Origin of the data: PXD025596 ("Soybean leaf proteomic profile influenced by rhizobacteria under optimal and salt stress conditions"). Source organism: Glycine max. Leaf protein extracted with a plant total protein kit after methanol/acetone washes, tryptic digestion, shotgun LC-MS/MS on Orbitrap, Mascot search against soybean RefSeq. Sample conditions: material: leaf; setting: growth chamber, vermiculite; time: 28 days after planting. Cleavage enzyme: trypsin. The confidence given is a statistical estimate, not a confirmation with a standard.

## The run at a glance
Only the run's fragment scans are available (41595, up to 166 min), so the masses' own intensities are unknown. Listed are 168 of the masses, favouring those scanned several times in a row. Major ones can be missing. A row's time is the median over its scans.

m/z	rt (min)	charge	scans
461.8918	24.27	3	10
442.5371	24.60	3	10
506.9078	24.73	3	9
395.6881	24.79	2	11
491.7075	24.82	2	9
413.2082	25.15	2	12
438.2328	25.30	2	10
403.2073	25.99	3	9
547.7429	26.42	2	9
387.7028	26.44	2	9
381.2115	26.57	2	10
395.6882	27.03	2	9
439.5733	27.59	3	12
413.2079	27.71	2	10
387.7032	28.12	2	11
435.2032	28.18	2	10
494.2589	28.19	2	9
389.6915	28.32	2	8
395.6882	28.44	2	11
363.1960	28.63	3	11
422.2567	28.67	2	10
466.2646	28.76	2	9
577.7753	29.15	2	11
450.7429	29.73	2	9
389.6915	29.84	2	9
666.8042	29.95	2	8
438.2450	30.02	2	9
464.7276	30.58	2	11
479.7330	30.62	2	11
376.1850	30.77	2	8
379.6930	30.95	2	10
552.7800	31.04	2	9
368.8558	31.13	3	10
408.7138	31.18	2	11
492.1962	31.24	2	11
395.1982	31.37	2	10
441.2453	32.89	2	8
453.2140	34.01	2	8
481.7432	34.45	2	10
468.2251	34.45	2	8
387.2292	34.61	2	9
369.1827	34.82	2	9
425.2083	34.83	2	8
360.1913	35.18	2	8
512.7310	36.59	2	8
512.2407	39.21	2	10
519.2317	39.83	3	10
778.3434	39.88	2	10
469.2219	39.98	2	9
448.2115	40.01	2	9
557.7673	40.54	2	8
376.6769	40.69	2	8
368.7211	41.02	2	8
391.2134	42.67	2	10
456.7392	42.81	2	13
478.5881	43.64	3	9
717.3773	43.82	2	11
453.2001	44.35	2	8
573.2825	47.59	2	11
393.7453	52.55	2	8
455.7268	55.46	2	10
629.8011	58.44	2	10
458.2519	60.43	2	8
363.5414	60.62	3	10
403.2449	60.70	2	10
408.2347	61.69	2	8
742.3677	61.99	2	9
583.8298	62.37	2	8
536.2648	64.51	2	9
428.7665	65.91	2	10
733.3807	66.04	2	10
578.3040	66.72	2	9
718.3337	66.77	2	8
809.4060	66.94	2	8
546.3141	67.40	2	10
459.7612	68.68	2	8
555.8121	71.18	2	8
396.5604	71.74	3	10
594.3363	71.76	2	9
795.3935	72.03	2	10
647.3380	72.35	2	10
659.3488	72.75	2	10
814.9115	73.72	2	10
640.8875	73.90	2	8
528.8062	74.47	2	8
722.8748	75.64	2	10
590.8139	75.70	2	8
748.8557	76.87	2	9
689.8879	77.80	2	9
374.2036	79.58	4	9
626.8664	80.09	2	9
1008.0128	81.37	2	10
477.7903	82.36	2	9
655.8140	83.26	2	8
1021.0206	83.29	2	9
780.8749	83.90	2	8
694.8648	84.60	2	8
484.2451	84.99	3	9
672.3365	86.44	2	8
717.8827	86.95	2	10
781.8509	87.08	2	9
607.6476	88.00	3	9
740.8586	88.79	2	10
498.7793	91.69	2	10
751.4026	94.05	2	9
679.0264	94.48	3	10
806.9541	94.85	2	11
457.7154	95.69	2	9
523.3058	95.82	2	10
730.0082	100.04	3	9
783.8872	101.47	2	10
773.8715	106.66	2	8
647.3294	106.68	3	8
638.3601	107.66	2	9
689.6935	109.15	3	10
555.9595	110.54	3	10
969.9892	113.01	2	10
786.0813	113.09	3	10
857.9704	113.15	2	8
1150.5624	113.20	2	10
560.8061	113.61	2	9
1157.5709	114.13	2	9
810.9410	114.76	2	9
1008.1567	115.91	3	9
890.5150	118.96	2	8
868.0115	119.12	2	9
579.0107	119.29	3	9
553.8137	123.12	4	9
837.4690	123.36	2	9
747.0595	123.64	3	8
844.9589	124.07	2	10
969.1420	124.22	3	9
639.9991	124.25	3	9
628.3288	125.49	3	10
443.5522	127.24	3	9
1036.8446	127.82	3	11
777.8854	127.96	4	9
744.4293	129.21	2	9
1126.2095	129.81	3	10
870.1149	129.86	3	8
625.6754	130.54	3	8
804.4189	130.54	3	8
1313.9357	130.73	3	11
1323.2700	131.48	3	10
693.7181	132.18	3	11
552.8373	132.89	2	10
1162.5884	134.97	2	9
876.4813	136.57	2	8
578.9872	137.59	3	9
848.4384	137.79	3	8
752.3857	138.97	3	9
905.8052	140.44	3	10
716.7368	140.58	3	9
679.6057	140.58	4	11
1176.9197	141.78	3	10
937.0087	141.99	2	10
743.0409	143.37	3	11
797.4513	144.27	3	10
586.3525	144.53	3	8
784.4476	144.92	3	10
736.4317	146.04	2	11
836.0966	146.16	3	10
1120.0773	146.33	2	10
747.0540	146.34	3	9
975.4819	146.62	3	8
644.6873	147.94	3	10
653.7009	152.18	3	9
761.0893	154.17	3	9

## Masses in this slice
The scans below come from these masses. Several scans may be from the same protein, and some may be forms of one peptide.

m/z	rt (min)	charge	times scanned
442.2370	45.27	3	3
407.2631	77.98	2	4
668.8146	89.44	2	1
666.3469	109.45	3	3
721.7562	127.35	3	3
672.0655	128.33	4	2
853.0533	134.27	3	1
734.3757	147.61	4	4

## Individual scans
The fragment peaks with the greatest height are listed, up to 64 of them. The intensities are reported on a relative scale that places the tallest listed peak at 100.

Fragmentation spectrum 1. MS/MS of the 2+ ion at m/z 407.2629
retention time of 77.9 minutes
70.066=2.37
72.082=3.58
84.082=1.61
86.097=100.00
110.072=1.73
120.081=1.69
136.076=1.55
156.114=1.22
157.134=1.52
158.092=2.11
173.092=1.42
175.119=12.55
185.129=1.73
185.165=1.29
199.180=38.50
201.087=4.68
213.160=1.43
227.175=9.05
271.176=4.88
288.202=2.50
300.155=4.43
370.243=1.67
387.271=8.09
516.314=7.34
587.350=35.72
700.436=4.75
Interpreted peaks: 72.082 immonium V, 86.097 immonium L/I, 157.134 internal LA-CO, 158.092 y1-NH3, 173.092 internal AE-CO, 175.119 y1, 185.129 internal LA, 185.165 internal VL-CO, 199.180 a2, 201.087 internal AE, 213.160 internal VL, 227.175 b2, 271.176 y2-NH3, 288.202 y2, 300.155 internal AEV, 370.243 y3-NH3, 387.271 y3, 516.314 y4, 587.350 y5, 700.436 y6
Candidate sequences:
- LLAEVLR [high]
Protein: Glycosyltransferase (LOC100810117, I1MIG3)

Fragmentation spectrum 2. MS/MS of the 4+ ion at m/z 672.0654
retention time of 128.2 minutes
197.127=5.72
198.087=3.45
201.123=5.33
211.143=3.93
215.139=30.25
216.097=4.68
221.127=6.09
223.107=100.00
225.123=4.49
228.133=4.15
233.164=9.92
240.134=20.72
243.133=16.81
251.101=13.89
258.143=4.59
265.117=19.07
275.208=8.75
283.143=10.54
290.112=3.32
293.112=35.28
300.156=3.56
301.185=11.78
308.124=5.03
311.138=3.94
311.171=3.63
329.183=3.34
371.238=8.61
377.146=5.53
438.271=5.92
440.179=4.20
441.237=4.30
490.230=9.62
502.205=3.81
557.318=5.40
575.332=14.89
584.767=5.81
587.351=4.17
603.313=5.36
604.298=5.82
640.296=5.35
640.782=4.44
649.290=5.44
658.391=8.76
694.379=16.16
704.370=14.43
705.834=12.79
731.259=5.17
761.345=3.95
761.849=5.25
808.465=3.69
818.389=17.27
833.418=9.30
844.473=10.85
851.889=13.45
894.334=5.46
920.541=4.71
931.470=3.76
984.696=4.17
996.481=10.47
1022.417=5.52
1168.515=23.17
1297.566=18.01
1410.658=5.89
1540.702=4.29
Interpreted peaks: 198.087 internal NT-H2O, 201.123 internal SL, 215.139 internal EL-CO, 216.097 internal NT, 223.107 a2, 225.123 internal EL-H2O, 228.133 internal LN, 240.134 internal GSL-H2O, 243.133 internal EL, 251.101 b2, 258.143 internal GSL, 265.117 internal YE-CO, 275.208 y2, 283.143 internal FY-CO, 290.112 b3-H2O, 293.112 internal YE, 300.156 internal LEG, 308.124 b3, 311.138 internal FY, 311.171 internal LNT-H2O, 329.183 internal LNT, 377.146 b4-H2O, 438.271 y3, 440.179 internal FYE, 490.230 b5-H2O, 557.318 y4-H2O, 575.332 y4, 584.767 y9(2+), 603.313 b6-H2O, 640.782 y10-NH3(2+), 649.290 y10(2+), 704.370 y5, 705.834 y11(2+), 761.345 y12-H2O(2+), 761.849 y12-NH3(2+), 833.418 y6, 851.889 y13(2+), 996.481 y7, 1168.515 y9, 1297.566 y10, 1410.658 y11
Candidate sequences:
- SYGSLLNTFYELEGDYEEHYKK [high]
Protein: Glycosyltransferase (LOC100810117, I1MIG3)

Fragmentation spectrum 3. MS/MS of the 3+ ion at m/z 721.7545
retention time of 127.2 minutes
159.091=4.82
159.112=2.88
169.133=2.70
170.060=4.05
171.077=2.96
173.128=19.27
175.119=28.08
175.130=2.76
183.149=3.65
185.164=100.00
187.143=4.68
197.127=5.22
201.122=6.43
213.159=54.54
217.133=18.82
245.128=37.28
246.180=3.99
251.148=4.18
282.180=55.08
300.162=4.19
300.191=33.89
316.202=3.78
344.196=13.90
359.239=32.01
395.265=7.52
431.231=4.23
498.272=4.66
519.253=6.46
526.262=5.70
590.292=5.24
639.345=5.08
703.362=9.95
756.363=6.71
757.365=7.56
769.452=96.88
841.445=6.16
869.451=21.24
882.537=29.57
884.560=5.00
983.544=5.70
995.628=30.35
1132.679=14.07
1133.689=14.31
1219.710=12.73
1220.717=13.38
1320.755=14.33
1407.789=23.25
Interpreted peaks: 169.133 internal PV-CO, 173.128 internal SL-CO, 175.119 y1, 185.164 a2, 197.127 internal PV, 201.122 internal SL, 213.159 b2, 217.133 internal PF-CO, 245.128 internal PF, 251.148 internal HL, 282.180 b3-H2O, 300.191 b3, 344.196 internal PFV, 359.239 y3, 395.265 b4-H2O, 769.452 y7, 882.537 y8, 995.628 y9, 1132.679 y10, 1133.689 y10 iso1, 1219.710 y11, 1220.717 y11 iso1, 1320.755 y12, 1407.789 y13
Candidate sequences:
- LVSLPFVSTSHLIPVVDIAR [high]
Protein: Glycosyltransferase (LOC100810117, I1MIG3)

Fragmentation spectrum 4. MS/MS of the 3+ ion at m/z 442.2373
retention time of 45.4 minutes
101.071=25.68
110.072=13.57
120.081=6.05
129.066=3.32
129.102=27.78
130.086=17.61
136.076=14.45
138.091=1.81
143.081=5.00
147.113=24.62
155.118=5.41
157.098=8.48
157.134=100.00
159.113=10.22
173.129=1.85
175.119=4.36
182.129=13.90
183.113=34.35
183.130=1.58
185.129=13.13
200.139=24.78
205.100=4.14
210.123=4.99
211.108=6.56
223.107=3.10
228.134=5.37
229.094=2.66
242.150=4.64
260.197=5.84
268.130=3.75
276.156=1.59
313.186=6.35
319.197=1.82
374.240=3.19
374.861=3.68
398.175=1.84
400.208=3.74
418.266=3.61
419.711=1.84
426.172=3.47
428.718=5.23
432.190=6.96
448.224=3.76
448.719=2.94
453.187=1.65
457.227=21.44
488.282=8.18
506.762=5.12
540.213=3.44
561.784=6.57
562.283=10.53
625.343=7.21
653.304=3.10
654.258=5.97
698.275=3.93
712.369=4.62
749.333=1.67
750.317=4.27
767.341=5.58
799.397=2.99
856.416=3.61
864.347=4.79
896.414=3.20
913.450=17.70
Interpreted peaks: 101.071 immonium Q, 110.072 immonium H, 129.102 y1-H2O, 130.086 y1-NH3, 147.113 y1, 157.098 internal VG, 157.134 a2, 185.129 b2, 200.139 internal QV-CO, 228.134 internal QV, 229.094 internal NN, 242.150 internal IQ, 260.197 y2, 313.186 b3, 374.240 y3, 400.208 y7(2+), 419.711 y8-H2O(2+), 426.172 internal SSHN, 428.718 y8(2+), 448.224 y9-H2O(2+), 448.719 y9-NH3(2+), 453.187 internal SHNN, 457.227 y9(2+), 488.282 y4, 506.762 y10(2+), 561.784 y11-H2O(2+), 562.283 y11-NH3(2+), 625.343 y5, 712.369 y6, 799.397 y7, 896.414 y9-NH3, 913.450 y9
Candidate sequences:
- AIQVGGSSHNNLK [high]
Protein: Glycosyltransferase (LOC100810117, I1MIG3)

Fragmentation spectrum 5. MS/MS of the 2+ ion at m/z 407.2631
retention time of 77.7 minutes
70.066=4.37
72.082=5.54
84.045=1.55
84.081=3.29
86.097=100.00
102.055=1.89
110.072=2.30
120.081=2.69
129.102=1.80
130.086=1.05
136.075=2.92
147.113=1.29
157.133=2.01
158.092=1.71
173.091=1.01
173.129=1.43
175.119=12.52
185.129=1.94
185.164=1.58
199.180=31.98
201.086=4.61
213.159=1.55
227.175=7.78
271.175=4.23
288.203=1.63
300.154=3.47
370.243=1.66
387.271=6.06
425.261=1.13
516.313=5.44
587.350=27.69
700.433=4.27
Same precursor as scan 1 and at about the same time. The peaks in common include scan 1's b2, y1, y2, y3, y4, y5 and y6.
Interpreted peaks: 72.082 immonium V, 84.045 immonium E-H2O, 86.097 immonium L/I, 102.055 immonium E, 157.133 internal LA-CO, 158.092 y1-NH3, 173.091 internal AE-CO, 175.119 y1, 185.129 internal LA, 185.164 internal VL-CO, 199.180 a2, 201.086 internal AE, 213.159 internal VL, 227.175 b2, 271.175 y2-NH3, 288.203 y2, 300.154 internal AEV, 370.243 y3-NH3, 387.271 y3, 516.313 y4, 587.350 y5, 700.433 y6
Candidate sequences:
- LLAEVLR [high]
Protein: Glycosyltransferase (LOC100810117, I1MIG3)

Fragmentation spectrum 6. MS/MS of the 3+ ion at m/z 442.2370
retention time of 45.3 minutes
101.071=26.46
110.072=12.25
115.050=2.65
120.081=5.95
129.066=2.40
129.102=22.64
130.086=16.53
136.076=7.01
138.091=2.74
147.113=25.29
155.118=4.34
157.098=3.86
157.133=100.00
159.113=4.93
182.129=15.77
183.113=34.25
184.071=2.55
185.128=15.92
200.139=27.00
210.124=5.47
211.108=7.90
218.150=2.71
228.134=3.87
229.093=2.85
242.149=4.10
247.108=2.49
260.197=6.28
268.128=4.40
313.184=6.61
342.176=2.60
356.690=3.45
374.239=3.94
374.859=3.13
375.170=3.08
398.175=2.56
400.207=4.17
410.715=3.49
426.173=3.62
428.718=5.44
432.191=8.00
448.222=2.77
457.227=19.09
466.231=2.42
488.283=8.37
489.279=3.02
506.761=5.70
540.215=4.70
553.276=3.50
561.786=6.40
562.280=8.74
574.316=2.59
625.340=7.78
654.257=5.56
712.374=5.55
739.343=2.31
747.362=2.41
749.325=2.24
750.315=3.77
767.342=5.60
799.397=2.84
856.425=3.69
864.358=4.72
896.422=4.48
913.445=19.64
The same precursor as scan 4 and at about the same time. Recurring here: that scan's y5, y6, y7, y7(2+), y8(2+), y9, y9(2+) and y10(2+).
Interpreted peaks: 101.071 immonium Q, 110.072 immonium H, 115.050 internal GG, 129.102 y1-H2O, 130.086 y1-NH3, 147.113 y1, 157.098 internal VG, 157.133 a2, 185.128 b2, 200.139 internal QV-CO, 228.134 internal QV, 229.093 internal NN, 242.149 internal IQ, 260.197 y2, 313.184 b3, 342.176 internal NNL, 356.690 y6(2+), 374.239 y3, 400.207 y7(2+), 426.173 internal SSHN, 428.718 y8(2+), 448.222 y9-H2O(2+), 457.227 y9(2+), 488.283 y4, 506.761 y10(2+), 561.786 y11-H2O(2+), 562.280 y11-NH3(2+), 625.340 y5, 712.374 y6, 799.397 y7, 856.425 y8, 896.422 y9-NH3, 913.445 y9
Candidate sequences:
- AIQVGGSSHNNLK [high]
Protein: Glycosyltransferase (LOC100810117, I1MIG3)

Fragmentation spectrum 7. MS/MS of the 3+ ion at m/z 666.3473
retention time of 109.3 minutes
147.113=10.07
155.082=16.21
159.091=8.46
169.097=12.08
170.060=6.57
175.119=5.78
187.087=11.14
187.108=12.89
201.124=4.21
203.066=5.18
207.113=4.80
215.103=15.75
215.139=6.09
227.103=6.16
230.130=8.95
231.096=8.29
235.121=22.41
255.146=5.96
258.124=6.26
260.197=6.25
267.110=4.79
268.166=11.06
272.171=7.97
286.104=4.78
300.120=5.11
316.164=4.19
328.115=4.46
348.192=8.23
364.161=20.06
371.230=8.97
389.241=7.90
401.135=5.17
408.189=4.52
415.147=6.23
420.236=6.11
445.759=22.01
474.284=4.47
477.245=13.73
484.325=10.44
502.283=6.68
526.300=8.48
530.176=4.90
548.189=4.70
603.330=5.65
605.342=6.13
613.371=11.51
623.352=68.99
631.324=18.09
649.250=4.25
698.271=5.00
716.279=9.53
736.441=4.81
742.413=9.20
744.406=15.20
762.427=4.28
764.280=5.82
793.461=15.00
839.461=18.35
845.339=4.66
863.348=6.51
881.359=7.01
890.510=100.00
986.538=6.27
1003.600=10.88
Interpreted peaks: 147.113 y1, 155.082 internal PG, 187.108 a2, 203.066 internal DS, 215.103 b2, 231.096 internal TE, 235.121 internal PH, 260.197 y2, 267.110 internal HE, 268.166 internal LPG, 348.192 internal SFL, 364.161 internal PHE, 371.230 y3-H2O, 389.241 y3, 445.759 y8(2+), 477.245 internal LPHE, 526.300 y4, 605.342 y5-H2O, 623.352 y5, 631.324 internal PGLPHE, 716.279 b7-H2O, 736.441 y6, 793.461 y7, 863.348 b8-H2O, 881.359 b8, 890.510 y8, 1003.600 y9
Candidate sequences:
- VDSDTESFLLPGLPHELK [high]
Protein: Glycosyltransferase (LOC100810117, I1MIG3)

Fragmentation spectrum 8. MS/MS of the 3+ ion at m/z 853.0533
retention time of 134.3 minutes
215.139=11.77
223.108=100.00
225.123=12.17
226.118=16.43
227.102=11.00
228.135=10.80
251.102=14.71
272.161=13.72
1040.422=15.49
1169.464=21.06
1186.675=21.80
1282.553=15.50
Compared with scan 2, the neutral mass is about 128.09 Da lighter. Recurring here: scan 2's b2. Moved by the same mass: scan 2's y9 to 1040.422 (y8 here), y10 to 1169.464 (y9 here), y11 to 1282.553 (y10 here).
Interpreted peaks: 223.108 a2, 228.135 internal LN, 251.102 b2, 1040.422 y8, 1169.464 y9, 1282.553 y10
Candidate sequences:
- SYGSLLNTFYELEGDYEEHYK [low]
Protein: Glycosyltransferase (LOC100810117, I1MIG3), if the peptide is right

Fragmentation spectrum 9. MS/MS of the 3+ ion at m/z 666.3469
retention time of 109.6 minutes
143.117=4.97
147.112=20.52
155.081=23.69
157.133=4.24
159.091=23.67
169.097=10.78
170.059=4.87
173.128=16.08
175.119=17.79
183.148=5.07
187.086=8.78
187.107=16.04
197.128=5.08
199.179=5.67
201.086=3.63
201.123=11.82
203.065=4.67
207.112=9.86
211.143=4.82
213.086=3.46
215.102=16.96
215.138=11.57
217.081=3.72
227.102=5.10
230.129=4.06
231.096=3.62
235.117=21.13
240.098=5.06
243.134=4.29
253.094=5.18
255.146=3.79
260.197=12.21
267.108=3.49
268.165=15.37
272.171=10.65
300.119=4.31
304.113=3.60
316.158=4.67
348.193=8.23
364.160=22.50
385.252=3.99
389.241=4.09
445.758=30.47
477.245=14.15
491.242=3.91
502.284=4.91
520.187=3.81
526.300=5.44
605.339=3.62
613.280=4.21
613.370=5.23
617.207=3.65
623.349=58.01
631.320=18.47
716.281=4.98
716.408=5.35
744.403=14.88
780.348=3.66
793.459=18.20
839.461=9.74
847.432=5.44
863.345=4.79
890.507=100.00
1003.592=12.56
Same precursor as scan 7 and at about the same time. The peaks in common include that scan's y2, y3, y4, y5, y7, y8, y8(2+) and y9.
Interpreted peaks: 147.112 y1, 155.081 internal PG, 183.148 internal LP-CO, 187.107 a2, 203.065 internal DS, 211.143 internal LP, 213.086 internal TE-H2O, 215.102 b2, 215.138 internal EL-CO, 217.081 internal DT, 231.096 internal TE, 235.117 internal PH, 243.134 internal EL, 260.197 y2, 267.108 internal HE, 268.165 internal LPG, 304.113 internal SDT, 348.193 internal SFL, 364.160 internal PHE, 389.241 y3, 445.758 y8(2+), 477.245 internal LPHE, 526.300 y4, 605.339 y5-H2O, 623.349 y5, 631.320 internal PGLPHE, 793.459 y7, 863.345 b8-H2O, 890.507 y8, 1003.592 y9
Candidate sequences:
- VDSDTESFLLPGLPHELK [high]
Protein: Glycosyltransferase (LOC100810117, I1MIG3)

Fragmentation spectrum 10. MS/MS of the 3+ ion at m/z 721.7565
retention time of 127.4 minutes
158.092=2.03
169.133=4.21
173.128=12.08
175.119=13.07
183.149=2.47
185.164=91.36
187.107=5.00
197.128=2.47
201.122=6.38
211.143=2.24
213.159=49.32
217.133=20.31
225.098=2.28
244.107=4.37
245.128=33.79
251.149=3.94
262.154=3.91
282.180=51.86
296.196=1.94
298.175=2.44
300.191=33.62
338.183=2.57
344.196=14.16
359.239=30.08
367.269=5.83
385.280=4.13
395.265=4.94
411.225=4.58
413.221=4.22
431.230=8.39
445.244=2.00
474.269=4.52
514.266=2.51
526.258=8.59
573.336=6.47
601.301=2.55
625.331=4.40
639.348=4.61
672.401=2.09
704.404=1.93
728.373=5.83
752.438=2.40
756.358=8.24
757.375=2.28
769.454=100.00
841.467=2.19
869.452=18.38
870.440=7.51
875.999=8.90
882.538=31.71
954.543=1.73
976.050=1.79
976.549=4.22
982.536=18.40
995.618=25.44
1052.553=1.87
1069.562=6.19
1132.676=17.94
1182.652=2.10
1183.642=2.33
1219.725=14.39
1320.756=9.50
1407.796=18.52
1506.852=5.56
The same precursor as scan 3 and at about the same time. Recurring here: that scan's y3, y7, y8, y9, y10, y11, y12 and y13.
Interpreted peaks: 158.092 y1-NH3, 169.133 internal PV-CO, 173.128 internal SL-CO, 175.119 y1, 183.149 internal LP-CO, 185.164 a2, 187.107 internal VS, 197.128 internal PV, 201.122 internal SL, 211.143 internal LP, 213.159 b2, 217.133 internal PF-CO, 225.098 internal SH, 245.128 internal PF, 251.149 internal HL, 282.180 b3-H2O, 296.196 internal PVV, 298.175 internal SLP, 300.191 b3, 338.183 internal SHL, 344.196 internal PFV, 359.239 y3, 395.265 b4-H2O, 411.225 internal PVVD, 431.230 internal PFVS, 445.244 internal SLPF, 474.269 y4, 573.336 y5, 672.401 y6, 704.404 y13(2+), 752.438 y7-NH3, 769.454 y7, 875.999 y16(2+), 882.538 y8, 976.050 y18(2+), 995.618 y9, 1132.676 y10, 1219.725 y11, 1320.756 y12, 1407.796 y13, 1506.852 y14
Candidate sequences:
- LVSLPFVSTSHLIPVVDIAR [high]
Protein: Glycosyltransferase (LOC100810117, I1MIG3)

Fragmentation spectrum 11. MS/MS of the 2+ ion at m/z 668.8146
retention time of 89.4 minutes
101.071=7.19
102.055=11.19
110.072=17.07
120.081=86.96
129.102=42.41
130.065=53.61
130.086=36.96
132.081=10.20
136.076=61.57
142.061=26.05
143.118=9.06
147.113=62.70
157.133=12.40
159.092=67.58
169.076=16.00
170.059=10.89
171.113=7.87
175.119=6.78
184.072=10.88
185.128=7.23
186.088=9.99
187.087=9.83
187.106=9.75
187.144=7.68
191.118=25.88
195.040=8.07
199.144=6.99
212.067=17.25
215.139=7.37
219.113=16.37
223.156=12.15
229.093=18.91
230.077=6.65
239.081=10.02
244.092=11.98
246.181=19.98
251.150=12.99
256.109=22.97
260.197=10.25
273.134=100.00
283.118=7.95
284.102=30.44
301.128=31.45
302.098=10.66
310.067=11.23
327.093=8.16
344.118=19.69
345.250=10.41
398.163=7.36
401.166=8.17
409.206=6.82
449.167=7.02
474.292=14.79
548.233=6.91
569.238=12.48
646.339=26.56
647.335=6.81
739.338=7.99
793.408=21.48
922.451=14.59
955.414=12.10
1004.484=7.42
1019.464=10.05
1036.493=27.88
Interpreted peaks: 102.055 immonium E, 120.081 immonium F, 129.102 y1-H2O, 130.086 y1-NH3, 147.113 y1, 159.092 immonium W, 199.144 internal VV, 244.092 internal NE, 246.181 y2, 273.134 a2, 283.118 b2-H2O, 284.102 b2-NH3, 301.128 b2, 302.098 internal GDE, 345.250 y3, 401.166 internal GDEV, 449.167 internal EFGD, 474.292 y4, 646.339 y6, 793.408 y7, 922.451 y8, 1019.464 y9-NH3, 1036.493 y9
Candidate sequences:
- NWNEFGDEVVK [high]
Protein: Glycosyltransferase (LOC100810117, I1MIG3)

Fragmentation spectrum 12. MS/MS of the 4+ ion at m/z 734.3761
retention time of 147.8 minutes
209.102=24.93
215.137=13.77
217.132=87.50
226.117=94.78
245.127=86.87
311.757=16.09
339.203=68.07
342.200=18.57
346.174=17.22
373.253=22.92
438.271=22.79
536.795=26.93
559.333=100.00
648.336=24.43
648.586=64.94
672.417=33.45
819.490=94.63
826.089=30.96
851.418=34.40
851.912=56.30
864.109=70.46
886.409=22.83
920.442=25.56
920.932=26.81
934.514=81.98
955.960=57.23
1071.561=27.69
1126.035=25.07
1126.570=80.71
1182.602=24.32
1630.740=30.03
Interpreted peaks: 209.102 internal AH, 217.132 a2, 226.117 internal PQ, 245.127 b2, 339.203 internal PQL, 342.200 internal LVE, 346.174 b3, 373.253 y3, 438.271 internal PQLV, 559.333 y4, 672.417 y5, 819.490 y6, 851.418 y14(2+), 851.912 y14(2+) iso1, 934.514 y7, 1071.561 y8, 1182.602 y20(2+)
Candidate sequences:
- FPTPQLVEIAHALEDSDHDFIWVVR [fairly high]
Protein: Glycosyltransferase (LOC100810117, I1MIG3)

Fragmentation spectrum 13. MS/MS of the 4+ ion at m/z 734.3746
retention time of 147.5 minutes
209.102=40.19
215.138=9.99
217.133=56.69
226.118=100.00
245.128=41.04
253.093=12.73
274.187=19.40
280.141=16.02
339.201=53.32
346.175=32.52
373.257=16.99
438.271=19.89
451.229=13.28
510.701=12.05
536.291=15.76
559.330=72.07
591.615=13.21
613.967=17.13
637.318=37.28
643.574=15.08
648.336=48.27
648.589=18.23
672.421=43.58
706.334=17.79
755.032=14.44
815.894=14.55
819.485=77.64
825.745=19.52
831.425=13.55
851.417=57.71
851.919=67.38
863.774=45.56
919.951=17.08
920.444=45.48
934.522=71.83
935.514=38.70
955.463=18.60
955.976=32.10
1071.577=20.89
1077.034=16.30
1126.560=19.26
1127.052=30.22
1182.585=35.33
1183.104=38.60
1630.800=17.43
Same precursor as scan 12 and at about the same time. Shared peaks include that scan's y3, y4, y5, y6, y7, y8, y14(2+) and y20(2+).
Interpreted peaks: 209.102 internal AH, 217.133 a2, 226.118 internal PQ, 245.128 b2, 253.093 internal DH, 274.187 y2, 280.141 internal AHA, 339.201 internal PQL, 346.175 b3, 373.257 y3, 438.271 internal PQLV, 451.229 internal EIAH, 536.291 y8(2+), 559.330 y4, 637.318 y10(2+), 672.421 y5, 755.032 b20(3+), 815.894 y13(2+), 819.485 y6, 831.425 b15(2+), 851.417 y14(2+), 851.919 y14(2+) iso1, 863.774 y22(3+), 919.951 y15(2+), 934.522 y7, 955.463 y16(2+), 1071.577 y8, 1182.585 y20(2+), 1630.800 y13
Candidate sequences:
- FPTPQLVEIAHALEDSDHDFIWVVR [high]
Protein: Glycosyltransferase (LOC100810117, I1MIG3)

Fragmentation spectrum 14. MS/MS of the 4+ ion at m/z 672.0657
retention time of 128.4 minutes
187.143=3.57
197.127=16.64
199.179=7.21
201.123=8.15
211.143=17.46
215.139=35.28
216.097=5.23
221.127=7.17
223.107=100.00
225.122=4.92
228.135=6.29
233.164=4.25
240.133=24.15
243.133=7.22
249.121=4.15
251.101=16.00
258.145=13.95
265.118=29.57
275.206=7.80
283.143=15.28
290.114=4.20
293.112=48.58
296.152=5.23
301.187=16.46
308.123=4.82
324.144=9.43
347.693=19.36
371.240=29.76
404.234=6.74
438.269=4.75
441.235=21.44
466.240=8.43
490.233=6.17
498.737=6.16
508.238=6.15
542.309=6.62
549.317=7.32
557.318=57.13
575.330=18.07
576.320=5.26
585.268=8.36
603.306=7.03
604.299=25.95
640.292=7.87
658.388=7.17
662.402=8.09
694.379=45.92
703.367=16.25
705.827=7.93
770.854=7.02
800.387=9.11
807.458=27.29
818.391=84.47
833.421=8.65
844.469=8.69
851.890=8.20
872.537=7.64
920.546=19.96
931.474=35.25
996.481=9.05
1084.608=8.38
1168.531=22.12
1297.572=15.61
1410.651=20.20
The same precursor as scan 2 and at about the same time. The peaks in common include that scan's y4, y6, y7, y9, y10, y11, y11(2+) and y13(2+).
Interpreted peaks: 223.107 a2, 240.133 internal GSL-H2O, 251.101 b2, 258.145 internal GSL, 275.206 y2, 290.114 b3-H2O, 308.123 b3, 438.269 y3, 490.233 b5-H2O, 498.737 y7(2+), 508.238 b5, 557.318 y4-H2O, 575.330 y4, 603.306 b6-H2O, 640.292 y10-H2O(2+), 705.827 y11(2+), 818.391 b8-H2O, 833.421 y6, 851.890 y13(2+), 996.481 y7, 1168.531 y9, 1297.572 y10, 1410.651 y11
Candidate sequences:
- SYGSLLNTFYELEGDYEEHYKK [high]
Protein: Glycosyltransferase (LOC100810117, I1MIG3)

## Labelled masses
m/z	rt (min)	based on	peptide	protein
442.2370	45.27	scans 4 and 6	AIQVGGSSHNNLK	Glycosyltransferase (I1MIG3)
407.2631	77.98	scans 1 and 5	LLAEVLR	Glycosyltransferase (I1MIG3)
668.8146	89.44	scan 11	NWNEFGDEVVK	Glycosyltransferase (I1MIG3)
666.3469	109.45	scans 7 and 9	VDSDTESFLLPGLPHELK	Glycosyltransferase (I1MIG3)
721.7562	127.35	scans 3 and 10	LVSLPFVSTSHLIPVVDIAR	Glycosyltransferase (I1MIG3)
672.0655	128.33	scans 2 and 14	SYGSLLNTFYELEGDYEEHYKK	Glycosyltransferase (I1MIG3)
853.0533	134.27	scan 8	SYGSLLNTFYELEGDYEEHYK (uncertain)	Glycosyltransferase (I1MIG3), if the peptide is right
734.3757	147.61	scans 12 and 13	FPTPQLVEIAHALEDSDHDFIWVVR	Glycosyltransferase (I1MIG3)

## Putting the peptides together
- Scans 1, 2, 3, 4, 5, 6, 7, 9, 10, 11, 12, 13 and 14: 7 peptides of Glycosyltransferase (LOC100810117, I1MIG3). These scans cover residues 16-35, 172-189, 219-240, 303-327, 409-415, 427-437 and 471-483 of its 501 residues. Scan 8 may belong here too.